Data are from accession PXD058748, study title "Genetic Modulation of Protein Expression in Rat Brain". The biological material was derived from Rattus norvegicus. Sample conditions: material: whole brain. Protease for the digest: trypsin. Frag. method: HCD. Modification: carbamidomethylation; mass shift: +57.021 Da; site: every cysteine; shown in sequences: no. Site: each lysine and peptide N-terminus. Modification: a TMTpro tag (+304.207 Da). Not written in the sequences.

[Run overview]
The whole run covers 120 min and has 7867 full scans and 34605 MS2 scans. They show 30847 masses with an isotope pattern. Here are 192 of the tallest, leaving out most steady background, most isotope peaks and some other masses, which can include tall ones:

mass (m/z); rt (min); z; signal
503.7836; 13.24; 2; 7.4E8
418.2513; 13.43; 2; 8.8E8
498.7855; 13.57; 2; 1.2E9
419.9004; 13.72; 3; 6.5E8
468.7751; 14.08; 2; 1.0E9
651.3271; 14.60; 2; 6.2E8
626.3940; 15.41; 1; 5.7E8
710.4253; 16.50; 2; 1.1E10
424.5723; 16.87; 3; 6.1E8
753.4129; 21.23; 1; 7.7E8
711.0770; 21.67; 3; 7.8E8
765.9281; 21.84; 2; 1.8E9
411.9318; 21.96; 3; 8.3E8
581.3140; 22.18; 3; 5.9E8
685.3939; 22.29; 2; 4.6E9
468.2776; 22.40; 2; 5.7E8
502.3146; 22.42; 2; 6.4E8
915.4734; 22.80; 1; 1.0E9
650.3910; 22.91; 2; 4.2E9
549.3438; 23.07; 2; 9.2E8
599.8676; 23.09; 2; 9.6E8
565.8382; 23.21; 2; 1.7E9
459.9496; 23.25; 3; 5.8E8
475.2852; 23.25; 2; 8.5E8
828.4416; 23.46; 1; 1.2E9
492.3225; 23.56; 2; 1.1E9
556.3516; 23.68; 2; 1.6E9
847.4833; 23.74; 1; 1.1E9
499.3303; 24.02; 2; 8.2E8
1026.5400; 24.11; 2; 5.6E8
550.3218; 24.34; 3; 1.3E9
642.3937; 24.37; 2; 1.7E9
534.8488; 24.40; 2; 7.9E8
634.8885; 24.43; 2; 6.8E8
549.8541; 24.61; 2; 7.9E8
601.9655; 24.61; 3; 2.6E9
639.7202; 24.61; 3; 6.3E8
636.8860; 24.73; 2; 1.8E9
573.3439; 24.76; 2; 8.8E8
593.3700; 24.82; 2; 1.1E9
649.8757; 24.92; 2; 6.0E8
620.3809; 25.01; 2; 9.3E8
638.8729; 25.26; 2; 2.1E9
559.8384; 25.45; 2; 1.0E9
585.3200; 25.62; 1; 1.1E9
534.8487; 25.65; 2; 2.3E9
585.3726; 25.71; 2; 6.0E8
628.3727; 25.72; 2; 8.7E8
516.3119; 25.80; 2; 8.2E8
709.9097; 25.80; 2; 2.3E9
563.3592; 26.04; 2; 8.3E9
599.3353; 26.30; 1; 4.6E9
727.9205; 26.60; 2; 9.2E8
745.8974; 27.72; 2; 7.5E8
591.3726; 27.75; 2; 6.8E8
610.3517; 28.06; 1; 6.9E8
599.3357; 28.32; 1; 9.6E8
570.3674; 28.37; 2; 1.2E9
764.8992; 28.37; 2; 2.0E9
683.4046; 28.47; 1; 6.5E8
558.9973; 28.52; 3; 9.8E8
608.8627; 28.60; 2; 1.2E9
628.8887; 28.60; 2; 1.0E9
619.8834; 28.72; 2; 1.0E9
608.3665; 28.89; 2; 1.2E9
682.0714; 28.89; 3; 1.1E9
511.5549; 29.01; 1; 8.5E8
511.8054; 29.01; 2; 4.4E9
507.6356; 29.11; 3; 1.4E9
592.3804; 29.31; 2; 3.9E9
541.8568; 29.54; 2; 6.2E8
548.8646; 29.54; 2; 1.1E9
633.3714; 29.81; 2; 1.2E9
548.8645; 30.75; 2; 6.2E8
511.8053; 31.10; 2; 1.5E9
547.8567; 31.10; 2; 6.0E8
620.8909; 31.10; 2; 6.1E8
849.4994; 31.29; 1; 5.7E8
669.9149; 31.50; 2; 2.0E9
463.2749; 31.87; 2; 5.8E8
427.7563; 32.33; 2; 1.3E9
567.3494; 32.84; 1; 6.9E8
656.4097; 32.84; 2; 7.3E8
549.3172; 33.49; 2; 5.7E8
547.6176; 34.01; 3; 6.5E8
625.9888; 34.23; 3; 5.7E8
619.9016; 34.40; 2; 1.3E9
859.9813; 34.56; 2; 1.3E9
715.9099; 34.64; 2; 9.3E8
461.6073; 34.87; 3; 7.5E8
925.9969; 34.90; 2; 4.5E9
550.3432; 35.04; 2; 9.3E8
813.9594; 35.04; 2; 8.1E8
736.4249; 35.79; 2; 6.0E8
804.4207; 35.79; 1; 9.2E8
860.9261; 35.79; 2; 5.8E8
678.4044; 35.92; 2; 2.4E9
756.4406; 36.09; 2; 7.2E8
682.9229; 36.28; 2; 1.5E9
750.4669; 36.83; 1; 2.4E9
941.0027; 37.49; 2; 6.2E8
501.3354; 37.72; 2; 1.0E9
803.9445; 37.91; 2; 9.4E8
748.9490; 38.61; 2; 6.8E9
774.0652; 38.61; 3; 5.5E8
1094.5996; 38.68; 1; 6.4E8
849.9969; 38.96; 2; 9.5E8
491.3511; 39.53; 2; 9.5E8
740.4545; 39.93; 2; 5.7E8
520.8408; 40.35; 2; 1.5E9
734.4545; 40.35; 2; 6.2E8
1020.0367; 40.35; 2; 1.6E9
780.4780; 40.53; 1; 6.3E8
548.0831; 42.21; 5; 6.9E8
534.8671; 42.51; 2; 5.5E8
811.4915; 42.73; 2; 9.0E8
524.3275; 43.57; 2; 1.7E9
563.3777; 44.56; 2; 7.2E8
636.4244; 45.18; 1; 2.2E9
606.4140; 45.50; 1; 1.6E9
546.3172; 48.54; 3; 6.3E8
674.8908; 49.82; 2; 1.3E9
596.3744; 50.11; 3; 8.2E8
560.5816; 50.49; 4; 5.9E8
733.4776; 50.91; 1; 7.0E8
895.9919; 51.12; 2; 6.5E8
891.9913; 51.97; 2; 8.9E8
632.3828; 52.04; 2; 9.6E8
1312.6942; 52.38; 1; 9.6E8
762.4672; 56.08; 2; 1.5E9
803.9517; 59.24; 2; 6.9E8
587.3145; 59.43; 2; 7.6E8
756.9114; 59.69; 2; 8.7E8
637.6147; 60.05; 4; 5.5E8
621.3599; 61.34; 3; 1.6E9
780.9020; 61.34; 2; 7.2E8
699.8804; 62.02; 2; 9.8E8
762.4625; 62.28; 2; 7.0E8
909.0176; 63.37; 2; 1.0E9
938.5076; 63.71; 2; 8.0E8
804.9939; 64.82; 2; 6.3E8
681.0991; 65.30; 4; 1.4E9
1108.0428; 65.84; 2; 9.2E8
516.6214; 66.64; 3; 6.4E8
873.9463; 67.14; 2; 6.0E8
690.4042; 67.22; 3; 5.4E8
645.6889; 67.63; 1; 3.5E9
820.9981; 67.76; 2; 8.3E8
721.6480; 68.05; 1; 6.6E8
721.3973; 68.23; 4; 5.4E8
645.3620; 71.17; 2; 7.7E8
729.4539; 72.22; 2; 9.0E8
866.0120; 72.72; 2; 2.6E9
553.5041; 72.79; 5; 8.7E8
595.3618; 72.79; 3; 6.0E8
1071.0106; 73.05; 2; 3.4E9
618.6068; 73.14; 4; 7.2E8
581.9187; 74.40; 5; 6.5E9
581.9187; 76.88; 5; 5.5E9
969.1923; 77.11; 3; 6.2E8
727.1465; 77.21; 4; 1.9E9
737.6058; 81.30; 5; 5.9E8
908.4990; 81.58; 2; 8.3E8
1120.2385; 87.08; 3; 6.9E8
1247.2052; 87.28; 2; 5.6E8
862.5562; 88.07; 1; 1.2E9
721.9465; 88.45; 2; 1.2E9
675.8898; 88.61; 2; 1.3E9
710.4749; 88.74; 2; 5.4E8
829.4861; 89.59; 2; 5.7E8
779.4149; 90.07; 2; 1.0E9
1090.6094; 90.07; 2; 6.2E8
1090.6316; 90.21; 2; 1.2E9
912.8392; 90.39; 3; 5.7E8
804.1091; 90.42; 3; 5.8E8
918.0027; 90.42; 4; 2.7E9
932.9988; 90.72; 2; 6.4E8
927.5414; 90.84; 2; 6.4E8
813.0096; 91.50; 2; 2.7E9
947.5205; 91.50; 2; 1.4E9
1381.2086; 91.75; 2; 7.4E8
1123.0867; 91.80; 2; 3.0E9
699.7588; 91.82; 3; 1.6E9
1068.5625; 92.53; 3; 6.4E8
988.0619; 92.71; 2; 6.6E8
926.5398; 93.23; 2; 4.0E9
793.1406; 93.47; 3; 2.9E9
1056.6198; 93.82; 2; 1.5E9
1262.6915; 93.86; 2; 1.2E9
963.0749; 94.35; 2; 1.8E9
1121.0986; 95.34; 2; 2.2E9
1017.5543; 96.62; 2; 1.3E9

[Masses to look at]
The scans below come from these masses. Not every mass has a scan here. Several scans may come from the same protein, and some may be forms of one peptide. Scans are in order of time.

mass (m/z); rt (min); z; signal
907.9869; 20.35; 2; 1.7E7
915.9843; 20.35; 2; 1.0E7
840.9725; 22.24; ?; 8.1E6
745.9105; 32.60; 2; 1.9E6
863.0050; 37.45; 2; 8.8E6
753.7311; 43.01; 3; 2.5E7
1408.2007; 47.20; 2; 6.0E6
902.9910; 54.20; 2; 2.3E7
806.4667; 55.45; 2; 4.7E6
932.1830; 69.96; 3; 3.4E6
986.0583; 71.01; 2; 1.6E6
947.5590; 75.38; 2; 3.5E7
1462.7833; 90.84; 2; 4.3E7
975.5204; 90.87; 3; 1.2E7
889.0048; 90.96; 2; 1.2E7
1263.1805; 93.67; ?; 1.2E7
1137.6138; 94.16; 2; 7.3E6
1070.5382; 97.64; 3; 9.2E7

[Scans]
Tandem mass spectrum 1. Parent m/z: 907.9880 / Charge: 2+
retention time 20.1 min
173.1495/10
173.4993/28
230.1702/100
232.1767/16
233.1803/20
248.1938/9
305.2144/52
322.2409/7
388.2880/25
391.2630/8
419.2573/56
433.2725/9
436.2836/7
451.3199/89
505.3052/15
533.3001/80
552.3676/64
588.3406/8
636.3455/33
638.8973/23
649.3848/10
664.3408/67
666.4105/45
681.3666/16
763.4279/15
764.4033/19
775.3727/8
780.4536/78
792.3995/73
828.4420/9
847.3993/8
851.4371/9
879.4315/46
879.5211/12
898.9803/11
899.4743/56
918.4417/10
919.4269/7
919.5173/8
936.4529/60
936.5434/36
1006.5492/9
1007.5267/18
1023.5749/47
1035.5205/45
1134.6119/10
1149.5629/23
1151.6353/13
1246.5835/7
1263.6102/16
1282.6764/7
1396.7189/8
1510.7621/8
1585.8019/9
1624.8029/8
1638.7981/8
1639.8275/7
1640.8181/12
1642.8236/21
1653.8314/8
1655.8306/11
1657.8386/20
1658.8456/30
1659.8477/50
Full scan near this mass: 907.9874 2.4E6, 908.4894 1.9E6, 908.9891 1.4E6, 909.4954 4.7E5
Best candidate: NNMQSGVNNTK
Match probability: 99%
Protein: NADH dehydrogenase [ubiquinone] iron-sulfur protein 4, mitochondrial (Ndufs4, Q5XIF3)
Ion assignments: cleaved tag 305.2144, a(1) 391.2630, b(1) 419.2573, y(1) 451.3199, a(2) 505.3052, b(2) 533.3001, y(2) 552.3676, a(3) 636.3455, y(3)-NH3 649.3848, b(3) 664.3408, y(3) 666.4105, y(4)-NH3 763.4279, a(4) 764.4033, b(4)-NH3 775.3727, y(4) 780.4536, b(4) 792.3995, a(5) 851.4371, b(5) 879.4315, y(5) 879.5211, prec-H2O²⁺ 898.9803, prec-NH3²⁺ 899.4743, b(6)-H2O 918.4417, b(6)-NH3 919.4269, y(6)-NH3 919.5173, b(6) 936.4529, y(6) 936.5434, y(7)-NH3 1006.5492, a(7) 1007.5267, y(7) 1023.5749, b(7) 1035.5205, y(8)-NH3 1134.6119, b(8) 1149.5629, y(8) 1151.6353, b(9)-NH3 1246.5835, b(9) 1263.6102, y(9) 1282.6764, y(10) 1396.7189

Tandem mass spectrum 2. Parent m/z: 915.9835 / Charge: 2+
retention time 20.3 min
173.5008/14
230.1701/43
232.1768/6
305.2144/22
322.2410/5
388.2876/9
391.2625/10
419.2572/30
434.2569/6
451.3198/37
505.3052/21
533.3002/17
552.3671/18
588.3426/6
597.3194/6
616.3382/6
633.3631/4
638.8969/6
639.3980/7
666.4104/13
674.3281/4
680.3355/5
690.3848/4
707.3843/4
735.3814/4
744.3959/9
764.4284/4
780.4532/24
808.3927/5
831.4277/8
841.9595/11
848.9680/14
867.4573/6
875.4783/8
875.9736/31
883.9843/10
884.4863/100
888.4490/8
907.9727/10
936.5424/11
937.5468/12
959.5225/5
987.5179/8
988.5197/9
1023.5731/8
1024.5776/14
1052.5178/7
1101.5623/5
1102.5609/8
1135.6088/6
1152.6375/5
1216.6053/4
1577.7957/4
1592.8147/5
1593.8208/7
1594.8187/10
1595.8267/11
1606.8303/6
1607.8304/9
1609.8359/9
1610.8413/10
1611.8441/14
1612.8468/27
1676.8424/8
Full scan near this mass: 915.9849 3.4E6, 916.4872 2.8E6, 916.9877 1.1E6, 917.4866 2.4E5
Relative to scan 1, this peptide measures about 15.99 Da heavier. Shared peaks include that scan's b(1), b(2), y(1), y(2), y(3), y(4), y(6) and y(7). Shifted by that mass: scan 1's b(3) to 680.3355, b(4) to 808.3927.
Best candidate: NNM(ox)QSGVNNTK
Match probability: 99%
Protein: NADH dehydrogenase [ubiquinone] iron-sulfur protein 4, mitochondrial (Ndufs4, Q5XIF3)
Ion assignments: cleaved tag 305.2144, a(1) 391.2625, b(1) 419.2572, y(1) 451.3198, a(2) 505.3052, b(2) 533.3002, y(2) 552.3671, b(3)-CH4SO 616.3382, y(3) 666.4104, b(3) 680.3355, b(4)-CH4SO 744.3959, y(4) 780.4532, b(4) 808.3927, b(5)-CH4SO 831.4277, prec-CH4SO²⁺ 883.9843, b(6)-CH4SO 888.4490, y(6) 936.5424, y(6) M+1 937.5468, b(7)-CH4SO 987.5179, b(7)-CH4SO M+1 988.5197, y(7) 1023.5731, b(8)-CH4SO 1101.5623

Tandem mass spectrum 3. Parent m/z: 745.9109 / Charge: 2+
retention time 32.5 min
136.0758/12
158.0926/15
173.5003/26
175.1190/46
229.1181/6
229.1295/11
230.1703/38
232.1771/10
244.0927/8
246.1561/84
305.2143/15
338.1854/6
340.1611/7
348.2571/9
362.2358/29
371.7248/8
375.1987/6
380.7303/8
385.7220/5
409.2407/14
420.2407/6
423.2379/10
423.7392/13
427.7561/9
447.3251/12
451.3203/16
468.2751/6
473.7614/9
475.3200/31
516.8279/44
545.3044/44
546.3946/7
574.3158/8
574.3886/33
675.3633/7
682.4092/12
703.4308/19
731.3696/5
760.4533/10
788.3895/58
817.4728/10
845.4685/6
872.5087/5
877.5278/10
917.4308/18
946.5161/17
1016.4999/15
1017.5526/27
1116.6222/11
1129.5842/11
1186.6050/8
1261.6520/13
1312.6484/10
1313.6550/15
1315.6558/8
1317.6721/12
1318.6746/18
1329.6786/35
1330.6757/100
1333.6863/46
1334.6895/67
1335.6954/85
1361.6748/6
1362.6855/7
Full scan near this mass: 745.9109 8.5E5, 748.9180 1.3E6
Best candidate: GLVEGGEAVEAR
Match probability: 99%
Protein: Cingulin (Cgn, A0ABK0LBY8)
Ion assignments: y(1)-NH3 158.0926, y(1) 175.1190, int(VE) 229.1181, y(2)-NH3 229.1295, int(EGG) 244.0927, y(2) 246.1561, cleaved tag 305.2143, b(1) 362.2358, y(3) 375.1987, a(2) 447.3251, b(2) 475.3200, y(5) 545.3044, a(3) 546.3946, b(3) 574.3886, b(4) 703.4308, y(7) 731.3696, b(5) 760.4533, y(8) 788.3895, b(6) 817.4728, y(9) 917.4308, b(7) 946.5161, y(10) 1016.4999, b(8) 1017.5526, b(9) 1116.6222, y(11) 1129.5842

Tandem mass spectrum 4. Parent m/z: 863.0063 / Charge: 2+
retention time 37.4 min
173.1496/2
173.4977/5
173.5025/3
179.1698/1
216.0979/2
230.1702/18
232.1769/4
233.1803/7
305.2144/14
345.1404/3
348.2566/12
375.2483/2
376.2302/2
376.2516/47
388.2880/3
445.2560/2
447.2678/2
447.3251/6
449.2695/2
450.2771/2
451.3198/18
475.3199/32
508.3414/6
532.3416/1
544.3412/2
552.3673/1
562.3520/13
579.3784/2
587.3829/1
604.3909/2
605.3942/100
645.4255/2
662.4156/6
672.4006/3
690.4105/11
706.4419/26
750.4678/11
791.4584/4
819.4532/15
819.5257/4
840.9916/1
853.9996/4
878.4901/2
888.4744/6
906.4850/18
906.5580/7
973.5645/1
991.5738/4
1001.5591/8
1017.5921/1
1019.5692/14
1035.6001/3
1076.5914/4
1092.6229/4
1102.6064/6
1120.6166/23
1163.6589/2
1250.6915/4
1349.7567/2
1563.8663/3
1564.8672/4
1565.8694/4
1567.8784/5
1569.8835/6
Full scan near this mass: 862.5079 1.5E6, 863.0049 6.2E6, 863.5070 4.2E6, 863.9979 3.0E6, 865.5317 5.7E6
Best candidate: AVSQESLTPGK
Match probability: 99%
Protein: Nexilin (Nexn, Q9Z2J4)
Ion assignments: int(SQ) 216.0979, cleaved tag 305.2144, int(SQE) 345.1404, a(1) 348.2566, b(1) 376.2516, a(2) 447.3251, y(1) 451.3198, b(2) 475.3199, y(2) 508.3414, b(3)-H2O 544.3412, b(3) 562.3520, y(3)-H2O 587.3829, y(3) 605.3942, a(4) 662.4156, b(4)-H2O 672.4006, b(4) 690.4105, y(4) 706.4419, a(5) 791.4584, b(5) 819.4532, y(5) 819.5257, prec-H2O²⁺ 853.9996, a(6) 878.4901, b(6)-H2O 888.4744, b(6) 906.4850, y(6) 906.5580, a(7) 991.5738, b(7)-H2O 1001.5591, y(7)-H2O 1017.5921, b(7) 1019.5692, y(7) 1035.6001, a(8) 1092.6229, b(8)-H2O 1102.6064, b(8) 1120.6166, y(8) 1163.6589, y(9) 1250.6915, y(10) 1349.7567

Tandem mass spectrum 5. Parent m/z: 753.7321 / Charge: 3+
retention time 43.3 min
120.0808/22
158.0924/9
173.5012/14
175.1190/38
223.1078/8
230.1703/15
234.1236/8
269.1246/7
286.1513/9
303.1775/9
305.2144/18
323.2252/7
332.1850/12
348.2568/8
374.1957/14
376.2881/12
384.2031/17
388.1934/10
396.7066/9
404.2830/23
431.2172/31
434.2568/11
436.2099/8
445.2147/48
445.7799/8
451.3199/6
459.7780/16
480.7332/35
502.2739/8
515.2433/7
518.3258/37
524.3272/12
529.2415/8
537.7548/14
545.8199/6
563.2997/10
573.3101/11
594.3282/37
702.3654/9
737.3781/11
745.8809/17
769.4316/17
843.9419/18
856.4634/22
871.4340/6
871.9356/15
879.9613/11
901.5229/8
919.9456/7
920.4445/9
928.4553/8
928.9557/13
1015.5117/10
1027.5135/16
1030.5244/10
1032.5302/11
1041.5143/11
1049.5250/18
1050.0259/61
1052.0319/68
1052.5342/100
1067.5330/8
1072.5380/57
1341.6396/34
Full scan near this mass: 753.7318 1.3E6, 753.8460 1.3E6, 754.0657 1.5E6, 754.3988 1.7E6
Best candidate: VNPFRPGDSESPVAAGAQR
Match probability: 99%
Protein: Zyxin (Zyx, D4A7U1)
Ion assignments: immonium F 120.0808, y(1)-NH3 158.0924, y(1) 175.1190, y(2)-NH3 286.1513, y(2) 303.1775, cleaved tag 305.2144, a(1) 376.2881, b(1) 404.2830, b(5)²⁺ 459.7780, y(5) 502.2739, b(2) 518.3258, y(6) 573.3101, b(8)²⁺ 594.3282, b(10)²⁺ 702.3654, b(11)²⁺ 745.8809, y(8) 769.4316, b(13)²⁺ 843.9419, y(9) 856.4634, y(17)²⁺ 871.4340, b(5)-NH3 901.5229, y(18)-NH3²⁺ 919.9456, y(18)-NH3²⁺ M+1 920.4445, y(18)²⁺ 928.4553, y(18)²⁺ M+1 928.9557, y(11) 1072.5380, y(14) 1341.6396

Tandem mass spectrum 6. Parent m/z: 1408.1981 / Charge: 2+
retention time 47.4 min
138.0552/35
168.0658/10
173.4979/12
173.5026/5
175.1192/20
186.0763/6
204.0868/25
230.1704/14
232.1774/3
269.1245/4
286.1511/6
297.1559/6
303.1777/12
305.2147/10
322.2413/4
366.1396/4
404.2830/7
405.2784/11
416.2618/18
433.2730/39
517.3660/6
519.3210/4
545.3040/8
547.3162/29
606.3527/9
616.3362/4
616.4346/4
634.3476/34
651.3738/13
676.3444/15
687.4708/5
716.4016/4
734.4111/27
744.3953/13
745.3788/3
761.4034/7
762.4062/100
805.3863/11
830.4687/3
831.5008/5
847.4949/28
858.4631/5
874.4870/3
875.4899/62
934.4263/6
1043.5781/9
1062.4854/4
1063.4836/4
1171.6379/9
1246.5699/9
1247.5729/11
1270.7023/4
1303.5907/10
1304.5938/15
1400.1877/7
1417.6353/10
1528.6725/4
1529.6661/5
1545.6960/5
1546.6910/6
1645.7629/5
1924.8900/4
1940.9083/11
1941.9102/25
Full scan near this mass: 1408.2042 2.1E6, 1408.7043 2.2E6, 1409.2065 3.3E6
Best candidate: QNSQLPAQVQNGPSQEEMEIQR
Match probability: 99%
Protein: ENAH, actin regulator (Enah, A0A8I6GMP8)
Ion assignments: y(1) 175.1192, int(NGP) 269.1245, y(2)-NH3 286.1511, int(PAQ) 297.1559, y(2) 303.1777, cleaved tag 305.2147, a(1) 405.2784, y(3) 416.2618, b(1) 433.2730, a(2) 519.3210, y(4) 545.3040, b(2) 547.3162, a(3) 606.3527, b(3)-H2O 616.3362, b(3) 634.3476, y(5) 676.3444, a(4) 734.4111, b(4)-H2O 744.3953, b(4)-NH3 745.3788, b(4) 762.4062, y(6) 805.3863, a(5) 847.4949, b(5)-NH3 858.4631, b(5) 875.4899, y(7) 934.4263, b(7) 1043.5781, y(8) 1062.4854, y(8) M+1 1063.4836, b(8) 1171.6379, y(10) 1246.5699, y(10) M+1 1247.5729, b(9) 1270.7023, y(11) 1303.5907, y(11) M+1 1304.5938, y(12) 1417.6353, y(13)-NH3 1528.6725, y(13)-NH3 M+1 1529.6661, y(13) 1545.6960, y(13) M+1 1546.6910, y(17) 1940.9083

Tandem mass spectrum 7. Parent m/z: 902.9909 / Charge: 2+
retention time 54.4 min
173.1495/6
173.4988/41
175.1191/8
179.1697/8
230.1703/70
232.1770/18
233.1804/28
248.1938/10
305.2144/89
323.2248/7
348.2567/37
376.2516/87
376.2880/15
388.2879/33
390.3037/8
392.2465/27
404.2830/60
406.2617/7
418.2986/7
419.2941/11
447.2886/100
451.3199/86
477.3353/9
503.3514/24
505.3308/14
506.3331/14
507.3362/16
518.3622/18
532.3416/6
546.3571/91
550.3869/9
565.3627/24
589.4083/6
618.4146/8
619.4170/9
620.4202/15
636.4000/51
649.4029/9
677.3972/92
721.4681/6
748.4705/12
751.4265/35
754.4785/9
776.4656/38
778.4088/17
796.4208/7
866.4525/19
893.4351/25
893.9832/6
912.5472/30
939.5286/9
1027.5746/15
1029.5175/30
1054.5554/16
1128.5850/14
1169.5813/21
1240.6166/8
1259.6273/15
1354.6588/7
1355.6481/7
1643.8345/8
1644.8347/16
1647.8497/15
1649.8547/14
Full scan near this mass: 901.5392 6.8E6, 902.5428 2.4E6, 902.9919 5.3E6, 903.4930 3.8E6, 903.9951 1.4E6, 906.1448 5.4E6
Best candidate: AAVMVYDDANK
Match probability: 99%
Protein: ENAH, actin regulator (Enah, A0A8I6GMP8)
Ion assignments: cleaved tag 305.2144, a(1) 348.2567, b(1) 376.2516, a(2) 419.2941, b(2) 447.2886, y(1) 451.3199, a(3) 518.3622, b(3) 546.3571, y(2) 565.3627, y(3) 636.4000, a(4) 649.4029, b(4) 677.3972, a(5) 748.4705, y(4) 751.4265, b(5) 776.4656, y(5) 866.4525, prec-H2O²⁺ 893.9832, b(6) 939.5286, y(6) 1029.5175, b(7) 1054.5554, y(7) 1128.5850, b(8) 1169.5813, b(9) 1240.6166, y(8) 1259.6273, b(10) 1354.6588

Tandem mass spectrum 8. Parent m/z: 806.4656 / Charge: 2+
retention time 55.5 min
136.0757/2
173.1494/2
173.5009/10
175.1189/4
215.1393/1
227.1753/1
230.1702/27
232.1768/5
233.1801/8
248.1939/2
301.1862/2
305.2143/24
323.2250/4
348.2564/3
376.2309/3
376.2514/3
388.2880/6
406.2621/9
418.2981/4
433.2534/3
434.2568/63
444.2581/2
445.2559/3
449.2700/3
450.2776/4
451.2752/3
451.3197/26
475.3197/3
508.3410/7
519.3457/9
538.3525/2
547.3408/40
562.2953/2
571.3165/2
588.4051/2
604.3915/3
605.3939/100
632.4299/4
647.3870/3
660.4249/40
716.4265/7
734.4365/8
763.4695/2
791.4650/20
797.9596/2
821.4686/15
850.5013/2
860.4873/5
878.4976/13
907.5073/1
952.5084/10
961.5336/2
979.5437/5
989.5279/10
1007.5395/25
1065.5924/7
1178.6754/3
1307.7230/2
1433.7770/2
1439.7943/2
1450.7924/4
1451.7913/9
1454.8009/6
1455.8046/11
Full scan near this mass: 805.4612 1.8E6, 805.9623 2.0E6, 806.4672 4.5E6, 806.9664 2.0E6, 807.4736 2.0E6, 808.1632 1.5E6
Best candidate: EILMSEPGK
Match probability: 99%
Protein: Transient receptor potential cation channel subfamily M member 3 (Trpm3, A0A8I6ALW5)
Ion assignments: int(IL) 227.1753, cleaved tag 305.2143, a(1) 406.2621, b(1) 434.2568, y(1) 451.3197, y(2) 508.3410, a(2) 519.3457, b(2) 547.3408, y(3) 605.3939, a(3) 632.4299, b(3) 660.4249, y(4)-H2O 716.4265, y(4) 734.4365, a(4) 763.4695, b(4) 791.4650, prec-NH3²⁺ 797.9596, y(5) 821.4686, a(5) 850.5013, b(5)-H2O 860.4873, b(5) 878.4976, y(6) 952.5084, a(6) 979.5437, b(6)-H2O 989.5279, b(6) 1007.5395, y(7) 1065.5924, y(8) 1178.6754

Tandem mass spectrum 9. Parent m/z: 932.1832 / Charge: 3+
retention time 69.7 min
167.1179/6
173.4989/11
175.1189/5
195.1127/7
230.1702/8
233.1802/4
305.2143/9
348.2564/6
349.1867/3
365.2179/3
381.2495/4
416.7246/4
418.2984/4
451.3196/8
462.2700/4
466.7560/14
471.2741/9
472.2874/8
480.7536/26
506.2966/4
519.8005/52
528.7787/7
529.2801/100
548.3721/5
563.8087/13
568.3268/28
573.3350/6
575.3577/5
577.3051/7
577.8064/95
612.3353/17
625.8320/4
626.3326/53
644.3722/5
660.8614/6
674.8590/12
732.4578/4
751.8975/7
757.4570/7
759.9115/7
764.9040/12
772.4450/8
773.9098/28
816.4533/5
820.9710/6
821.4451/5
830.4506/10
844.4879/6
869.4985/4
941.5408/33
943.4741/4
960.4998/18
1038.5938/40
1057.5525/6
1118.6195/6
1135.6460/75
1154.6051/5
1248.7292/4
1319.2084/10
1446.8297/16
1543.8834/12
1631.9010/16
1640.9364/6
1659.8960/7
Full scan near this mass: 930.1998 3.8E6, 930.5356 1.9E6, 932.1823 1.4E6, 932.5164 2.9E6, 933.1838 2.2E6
Best candidate: NRPCQPPPPPTLPPPSLATPLSR
Match probability: 99%
Protein: F-box/LRR-repeat protein 16 (Fbxl16, Q5MJ12)
Ion assignments: int(PP-CO) 167.1179, y(1) 175.1189, int(PP) 195.1127, cleaved tag 305.2143, b(4)²⁺ 416.7246, y(9)-H2O²⁺ 462.2700, y(9)²⁺ 471.2741, y(4) 472.2874, b(5)²⁺ 480.7536, int(PPPTL) 506.2966, y(10)²⁺ 519.8005, b(6)²⁺ 529.2801, y(11)²⁺ 568.3268, y(5) 573.3350, b(2) 575.3577, b(7)²⁺ 577.8064, b(8)²⁺ 626.3326, y(6) 644.3722, b(9)²⁺ 674.8590, y(7) 757.4570, b(11)-H2O²⁺ 764.9040, y(15)²⁺ 772.4450, b(11)²⁺ 773.9098, y(16)²⁺ 820.9710, b(12)-H2O²⁺ 821.4451, b(12)²⁺ 830.4506, y(8) 844.4879, y(17)²⁺ 869.4985, y(9) 941.5408, b(5)-NH3 943.4741, b(5) 960.4998, y(10) 1038.5938, b(6) 1057.5525, y(11)-NH3 1118.6195, y(11) 1135.6460, b(7) 1154.6051, y(12) 1248.7292, y(14) 1446.8297, y(15) 1543.8834, a(12) 1631.9010, y(16) 1640.9364, b(12) 1659.8960

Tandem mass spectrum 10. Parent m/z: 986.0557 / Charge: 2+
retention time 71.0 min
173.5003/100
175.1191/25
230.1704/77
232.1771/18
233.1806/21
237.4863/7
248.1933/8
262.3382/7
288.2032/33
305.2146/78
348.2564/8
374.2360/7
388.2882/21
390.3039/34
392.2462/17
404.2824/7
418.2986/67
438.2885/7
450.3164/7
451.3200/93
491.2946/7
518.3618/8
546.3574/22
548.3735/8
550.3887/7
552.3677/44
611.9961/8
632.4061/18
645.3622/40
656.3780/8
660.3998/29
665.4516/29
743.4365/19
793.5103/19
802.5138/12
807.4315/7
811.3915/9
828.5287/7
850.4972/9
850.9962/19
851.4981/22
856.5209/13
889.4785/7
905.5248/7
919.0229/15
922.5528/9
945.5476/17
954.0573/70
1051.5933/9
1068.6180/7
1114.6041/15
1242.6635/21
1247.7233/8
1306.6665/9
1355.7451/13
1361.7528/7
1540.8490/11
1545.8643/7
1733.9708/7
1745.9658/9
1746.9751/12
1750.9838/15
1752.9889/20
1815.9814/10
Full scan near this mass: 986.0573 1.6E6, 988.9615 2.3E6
Best candidate: LQNM(ox)LEEQLTK
Match probability: 99%
Protein: GRIP1-associated protein 1 (Gripap1, Q9JHZ4)
Ion assignments: cleaved tag 305.2146, a(1) 390.3039, b(1) 418.2986, y(1) 451.3200, a(2) 518.3618, b(2) 546.3574, y(2) 552.3677, a(3) 632.4061, b(3) 660.3998, y(3) 665.4516, b(4)-CH4SO 743.4365, y(4) 793.5103, b(4) 807.4315, b(5)-CH4SO 856.5209, y(5)-NH3 905.5248, y(5) 922.5528, prec-CH4SO²⁺ 954.0573, y(6) 1051.5933, b(7)-CH4SO 1114.6041, b(8)-CH4SO 1242.6635, y(8)-CH4SO 1247.7233, b(8) 1306.6665, b(9)-CH4SO 1355.7451, y(9)-CH4SO 1361.7528

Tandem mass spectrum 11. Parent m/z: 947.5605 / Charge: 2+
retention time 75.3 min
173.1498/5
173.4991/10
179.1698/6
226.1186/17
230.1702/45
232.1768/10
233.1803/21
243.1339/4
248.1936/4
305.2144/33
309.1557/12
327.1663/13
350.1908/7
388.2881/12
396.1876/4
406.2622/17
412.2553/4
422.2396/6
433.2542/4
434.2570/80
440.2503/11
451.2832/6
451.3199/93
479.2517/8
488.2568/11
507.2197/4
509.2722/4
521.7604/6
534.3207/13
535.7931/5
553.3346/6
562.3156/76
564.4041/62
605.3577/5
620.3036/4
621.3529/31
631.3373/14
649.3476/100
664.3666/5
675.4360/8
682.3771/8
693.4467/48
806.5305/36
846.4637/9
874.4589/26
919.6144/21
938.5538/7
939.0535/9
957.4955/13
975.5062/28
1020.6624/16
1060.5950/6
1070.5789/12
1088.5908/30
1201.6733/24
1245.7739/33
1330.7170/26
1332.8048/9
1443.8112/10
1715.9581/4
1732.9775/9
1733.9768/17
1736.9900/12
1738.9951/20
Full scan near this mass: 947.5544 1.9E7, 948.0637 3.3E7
Best candidate: EQSPQTLLELK
Match probability: 99%
Protein: Protein phosphatase 1 regulatory inhibitor subunit 16B (Ppp1r16b, D4AA72)
Ion assignments: int(PQ) 226.1186, int(LE) 243.1339, cleaved tag 305.2144, int(PQT-H2O) 309.1557, int(PQT) 327.1663, a(1) 406.2622, b(1) 434.2570, int(PQTL) 440.2503, y(1) 451.3199, a(2) 534.3207, int(PQTLL) 553.3346, b(2) 562.3156, y(2) 564.4041, a(3) 621.3529, b(3)-H2O 631.3373, b(3) 649.3476, y(3)-H2O 675.4360, int(PQTLLE) 682.3771, y(3) 693.4467, y(4) 806.5305, a(5) 846.4637, b(5) 874.4589, y(5) 919.6144, prec-H2O²⁺ 938.5538, prec-NH3²⁺ 939.0535, b(6)-H2O 957.4955, b(6) 975.5062, y(6) 1020.6624, a(7) 1060.5950, b(7)-H2O 1070.5789, b(7) 1088.5908, b(8) 1201.6733, y(8) 1245.7739, b(9) 1330.7170, y(9) 1332.8048, b(10) 1443.8112

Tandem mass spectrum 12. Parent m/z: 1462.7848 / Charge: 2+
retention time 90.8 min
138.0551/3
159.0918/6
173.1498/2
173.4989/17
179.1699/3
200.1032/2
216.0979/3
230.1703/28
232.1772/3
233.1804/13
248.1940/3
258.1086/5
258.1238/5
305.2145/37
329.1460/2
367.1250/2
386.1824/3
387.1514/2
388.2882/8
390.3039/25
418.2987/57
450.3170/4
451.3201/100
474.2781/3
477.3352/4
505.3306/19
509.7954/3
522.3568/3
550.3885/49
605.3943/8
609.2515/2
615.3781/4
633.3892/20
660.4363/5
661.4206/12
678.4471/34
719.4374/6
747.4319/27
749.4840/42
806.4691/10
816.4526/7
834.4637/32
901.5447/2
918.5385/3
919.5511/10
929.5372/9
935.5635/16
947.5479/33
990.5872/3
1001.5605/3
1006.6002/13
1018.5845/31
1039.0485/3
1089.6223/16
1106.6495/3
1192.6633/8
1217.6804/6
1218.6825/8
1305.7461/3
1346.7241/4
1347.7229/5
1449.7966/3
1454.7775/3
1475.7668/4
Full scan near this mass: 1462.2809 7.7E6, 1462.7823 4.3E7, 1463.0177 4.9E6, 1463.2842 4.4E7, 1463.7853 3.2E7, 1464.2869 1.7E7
Best candidate: LSQNSLAAQEEGSLGEAWAQVK
Match probability: 99%
Protein: Growth arrest-specific protein 7 (Gas7, O55148)
Ion assignments: immonium W 159.0918, int(AQ) 200.1032, int(SQ) 216.0979, int(QE) 258.1086, int(AW) 258.1238, cleaved tag 305.2145, int(AQE) 329.1460, int(WAQ) 386.1824, int(QEE) 387.1514, a(1) 390.3039, b(1) 418.2987, y(1) 451.3201, a(2) 477.3352, b(2) 505.3306, y(2) 550.3885, a(3) 605.3943, b(3)-H2O 615.3781, b(3) 633.3892, y(3)-H2O 660.4363, y(3)-NH3 661.4206, y(3) 678.4471, a(4) 719.4374, b(4) 747.4319, y(4) 749.4840, a(5) 806.4691, b(5)-H2O 816.4526, b(5) 834.4637, y(5)-NH3 918.5385, a(6) 919.5511, b(6)-H2O 929.5372, y(5) 935.5635, b(6) 947.5479, a(7) 990.5872, b(7)-NH3 1001.5605, y(6) 1006.6002, b(7) 1018.5845, b(8) 1089.6223, y(8) 1192.6633, b(9) 1217.6804, b(9) M+1 1218.6825, y(9) 1305.7461, b(10) 1346.7241, b(10) M+1 1347.7229, y(11) 1449.7966, b(11) 1475.7668

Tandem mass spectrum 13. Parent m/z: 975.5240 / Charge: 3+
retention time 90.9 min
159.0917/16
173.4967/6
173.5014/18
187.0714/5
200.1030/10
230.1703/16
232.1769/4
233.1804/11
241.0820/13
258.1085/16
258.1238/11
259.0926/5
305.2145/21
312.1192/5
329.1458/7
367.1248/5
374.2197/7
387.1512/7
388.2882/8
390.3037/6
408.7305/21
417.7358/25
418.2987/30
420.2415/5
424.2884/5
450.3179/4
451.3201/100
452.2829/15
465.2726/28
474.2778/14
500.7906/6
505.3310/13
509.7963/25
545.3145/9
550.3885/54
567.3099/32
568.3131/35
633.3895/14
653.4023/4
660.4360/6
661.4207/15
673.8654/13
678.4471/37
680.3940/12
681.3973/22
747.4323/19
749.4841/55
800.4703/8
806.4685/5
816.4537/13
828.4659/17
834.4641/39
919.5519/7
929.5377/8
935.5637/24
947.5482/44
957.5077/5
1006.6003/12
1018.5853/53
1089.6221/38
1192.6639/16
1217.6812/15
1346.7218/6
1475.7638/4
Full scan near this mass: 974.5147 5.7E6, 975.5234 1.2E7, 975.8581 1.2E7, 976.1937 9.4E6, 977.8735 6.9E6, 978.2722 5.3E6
The same neutral mass as scan 12, in a different charge state and at about the same time. The peaks in common include that scan's b(11), y(1), y(2), y(3), y(4), y(5), y(6) and y(8).
Best candidate: LSQNSLAAQEEGSLGEAWAQVK
Match probability: 99%
Protein: Growth arrest-specific protein 7 (Gas7, O55148)
Ion assignments: immonium W 159.0917, int(EG) 187.0714, int(AQ) 200.1030, int(EE-H2O) 241.0820, int(QE) 258.1085, int(AW) 258.1238, int(EE) 259.0926, cleaved tag 305.2145, int(AQE) 329.1458, int(QEE) 387.1512, a(1) 390.3037, b(1) 418.2987, y(1) 451.3201, b(2) 505.3310, y(2) 550.3885, b(3) 633.3895, y(3)-H2O 660.4360, y(3)-NH3 661.4207, y(3) 678.4471, b(4) 747.4323, y(4) 749.4841, a(5) 806.4685, b(5)-H2O 816.4537, b(5) 834.4641, a(6) 919.5519, b(6)-H2O 929.5377, y(5) 935.5637, b(6) 947.5482, y(6) 1006.6003, b(7) 1018.5853, b(8) 1089.6221, y(8) 1192.6639, b(9) 1217.6812, b(10) 1346.7218, b(11) 1475.7638

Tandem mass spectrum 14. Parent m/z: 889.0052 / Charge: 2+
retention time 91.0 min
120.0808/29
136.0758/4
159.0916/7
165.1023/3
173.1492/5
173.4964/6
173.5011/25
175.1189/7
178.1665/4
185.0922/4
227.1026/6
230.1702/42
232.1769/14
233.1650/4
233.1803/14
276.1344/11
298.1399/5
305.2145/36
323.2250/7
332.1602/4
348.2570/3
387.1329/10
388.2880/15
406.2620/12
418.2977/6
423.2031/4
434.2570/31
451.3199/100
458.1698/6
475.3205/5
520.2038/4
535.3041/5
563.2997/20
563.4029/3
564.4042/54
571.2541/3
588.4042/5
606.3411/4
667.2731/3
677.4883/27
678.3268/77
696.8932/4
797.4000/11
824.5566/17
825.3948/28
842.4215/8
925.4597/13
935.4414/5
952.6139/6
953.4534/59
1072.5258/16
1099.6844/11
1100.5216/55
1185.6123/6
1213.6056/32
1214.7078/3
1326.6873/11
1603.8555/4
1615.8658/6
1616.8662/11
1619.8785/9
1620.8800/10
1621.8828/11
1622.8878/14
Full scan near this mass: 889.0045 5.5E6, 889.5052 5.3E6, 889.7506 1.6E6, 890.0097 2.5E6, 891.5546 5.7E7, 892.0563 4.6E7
Best candidate: EEDFQFILK
Match probability: 99%
Protein: HID1 domain containing (Hid1, D4A0C3)
Ion assignments: immonium F 120.0808, int(FQ) 276.1344, cleaved tag 305.2145, a(1) 406.2620, int(FQF) 423.2031, b(1) 434.2570, y(1) 451.3199, int(EDFQ) 520.2038, a(2) 535.3041, b(2) 563.2997, y(2) 564.4042, y(3) 677.4883, b(3) 678.3268, a(4) 797.4000, y(4) 824.5566, b(4) 825.3948, a(5) 925.4597, b(5)-H2O 935.4414, y(5) 952.6139, b(5) 953.4534, a(6) 1072.5258, y(6) 1099.6844, b(6) 1100.5216, a(7) 1185.6123, b(7) 1213.6056, y(7) 1214.7078, b(8) 1326.6873

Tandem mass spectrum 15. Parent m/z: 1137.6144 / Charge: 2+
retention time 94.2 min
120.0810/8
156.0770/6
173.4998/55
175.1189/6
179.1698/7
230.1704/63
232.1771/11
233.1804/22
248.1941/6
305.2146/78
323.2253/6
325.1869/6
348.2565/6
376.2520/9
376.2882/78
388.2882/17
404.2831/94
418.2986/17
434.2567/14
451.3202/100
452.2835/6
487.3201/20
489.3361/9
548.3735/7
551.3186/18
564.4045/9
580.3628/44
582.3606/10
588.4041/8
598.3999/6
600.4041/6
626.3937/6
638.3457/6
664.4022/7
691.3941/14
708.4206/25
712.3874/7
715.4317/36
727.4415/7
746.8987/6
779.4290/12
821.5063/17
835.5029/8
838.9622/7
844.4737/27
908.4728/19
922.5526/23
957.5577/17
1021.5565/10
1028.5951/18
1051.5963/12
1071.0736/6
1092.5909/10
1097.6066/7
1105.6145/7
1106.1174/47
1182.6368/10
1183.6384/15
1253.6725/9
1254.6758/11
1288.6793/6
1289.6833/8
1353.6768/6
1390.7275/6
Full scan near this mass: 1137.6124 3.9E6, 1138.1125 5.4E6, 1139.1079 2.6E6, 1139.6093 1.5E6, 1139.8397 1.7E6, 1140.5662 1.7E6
Best candidate: VM(ox)LDELAMETLQEK
Match probability: 99%
Protein: GRIP1-associated protein 1 (Gripap1, Q9JHZ4)
Ion assignments: cleaved tag 305.2146, a(1) 376.2882, b(1) 404.2831, y(1) 451.3202, b(2)-CH4SO 487.3201, b(2) 551.3186, y(2) 580.3628, b(3)-CH4SO 600.4041, b(3) 664.4022, y(3)-NH3 691.3941, y(3) 708.4206, b(4)-CH4SO 715.4317, b(4) 779.4290, y(4) 821.5063, b(5)-CH4SO 844.4737, b(5) 908.4728, y(5) 922.5526, b(6)-CH4SO 957.5577, b(6) 1021.5565, b(7)-CH4SO 1028.5951, y(6) 1051.5963, b(7) 1092.5909, prec-CH4SO²⁺ 1105.6145, y(7) 1182.6368, y(8) 1253.6725, y(8) M+1 1254.6758, b(9)-CH4SO 1288.6793, b(9)-CH4SO M+1 1289.6833

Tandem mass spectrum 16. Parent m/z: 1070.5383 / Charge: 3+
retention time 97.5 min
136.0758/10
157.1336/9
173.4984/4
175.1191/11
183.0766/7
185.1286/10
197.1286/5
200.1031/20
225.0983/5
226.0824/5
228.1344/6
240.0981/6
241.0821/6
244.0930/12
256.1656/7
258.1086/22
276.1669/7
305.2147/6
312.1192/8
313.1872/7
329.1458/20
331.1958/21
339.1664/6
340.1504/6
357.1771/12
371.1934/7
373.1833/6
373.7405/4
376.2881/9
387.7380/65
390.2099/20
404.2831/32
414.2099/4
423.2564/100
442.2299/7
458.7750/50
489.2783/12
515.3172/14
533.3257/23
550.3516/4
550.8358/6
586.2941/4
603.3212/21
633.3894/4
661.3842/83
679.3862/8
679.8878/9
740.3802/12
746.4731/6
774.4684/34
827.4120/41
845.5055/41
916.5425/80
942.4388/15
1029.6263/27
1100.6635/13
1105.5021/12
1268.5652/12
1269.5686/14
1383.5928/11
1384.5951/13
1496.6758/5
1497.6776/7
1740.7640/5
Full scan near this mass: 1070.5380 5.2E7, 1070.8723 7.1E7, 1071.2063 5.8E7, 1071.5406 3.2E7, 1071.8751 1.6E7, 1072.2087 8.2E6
Best candidate: VEQIAAIAQELNELDYYDSHNVNTR
Match probability: 99%
Protein: Alpha-actinin-4 (Actn4, Q9QXQ0)
Ion assignments: immonium Y 136.0758, int(IA-CO) 157.1336, y(1) 175.1191, int(IA) 185.1286, int(AQ) 200.1031, int(SH) 225.0983, int(NE-H2O) 226.0824, int(LN) 228.1344, int(EQ-H2O) 240.0981, int(NE) 244.0930, int(IAA) 256.1656, int(EQ) 258.1086, y(2) 276.1669, cleaved tag 305.2147, int(QIA) 313.1872, int(AQE) 329.1458, int(ELN-H2O) 339.1664, int(ELN) 357.1771, int(EQI) 371.1934, y(3)-NH3 373.1833, a(1) 376.2881, y(3) 390.2099, b(1) 404.2831, y(7)²⁺ 414.2099, int(EQIA) 442.2299, y(4) 489.2783, b(2)-H2O 515.3172, b(2) 533.3257, y(5)-NH3 586.2941, y(5) 603.3212, a(3) 633.3894, b(3) 661.3842, y(6) 740.3802, a(4) 746.4731, b(4) 774.4684, y(7) 827.4120, b(5) 845.5055, b(6) 916.5425, y(8) 942.4388, b(7) 1029.6263, b(8) 1100.6635, y(9) 1105.5021, y(10) 1268.5652, y(10) M+1 1269.5686, y(11) 1383.5928, y(11) M+1 1384.5951, y(12) 1496.6758, y(12) M+1 1497.6776

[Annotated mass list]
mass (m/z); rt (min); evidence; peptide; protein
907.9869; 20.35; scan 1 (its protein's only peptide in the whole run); NNMQSGVNNTK; Ndufs4 (rests on one peptide)
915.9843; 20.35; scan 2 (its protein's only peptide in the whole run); NNM(ox)QSGVNNTK; Ndufs4 (rests on one peptide)
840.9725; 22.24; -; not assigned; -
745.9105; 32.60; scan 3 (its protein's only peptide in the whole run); GLVEGGEAVEAR; Cgn (rests on one peptide)
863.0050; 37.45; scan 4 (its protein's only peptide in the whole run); AVSQESLTPGK; Nexn (rests on one peptide)
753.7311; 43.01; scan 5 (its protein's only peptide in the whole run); VNPFRPGDSESPVAAGAQR; Zyx (rests on one peptide)
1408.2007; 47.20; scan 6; QNSQLPAQVQNGPSQEEMEIQR; Enah
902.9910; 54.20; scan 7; AAVMVYDDANK; Enah
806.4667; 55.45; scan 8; EILMSEPGK; Trpm3
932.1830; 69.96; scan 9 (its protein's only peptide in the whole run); NRPCQPPPPPTLPPPSLATPLSR; Fbxl16 (rests on one peptide)
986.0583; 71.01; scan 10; LQNM(ox)LEEQLTK; Gripap1
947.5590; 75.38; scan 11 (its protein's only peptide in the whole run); EQSPQTLLELK; Ppp1r16b (rests on one peptide)
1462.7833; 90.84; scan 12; LSQNSLAAQEEGSLGEAWAQVK; Gas7
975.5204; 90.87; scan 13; LSQNSLAAQEEGSLGEAWAQVK; Gas7
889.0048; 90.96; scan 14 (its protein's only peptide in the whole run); EEDFQFILK; Hid1 (rests on one peptide)
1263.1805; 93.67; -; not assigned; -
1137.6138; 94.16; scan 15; VM(ox)LDELAMETLQEK; Gripap1
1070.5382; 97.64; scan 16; VEQIAAIAQELNELDYYDSHNVNTR; Actn4

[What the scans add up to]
- Scans 6 and 7: 2 peptides of ENAH, actin regulator (Enah, A0A8I6GMP8). These scans cover residues 11-21 and 146-167 of its 807 residues.
- Scans 10 and 15: 2 peptides of GRIP1-associated protein 1 (Gripap1, Q9JHZ4). These scans cover residues 427-440 and 791-801 of its 837 residues.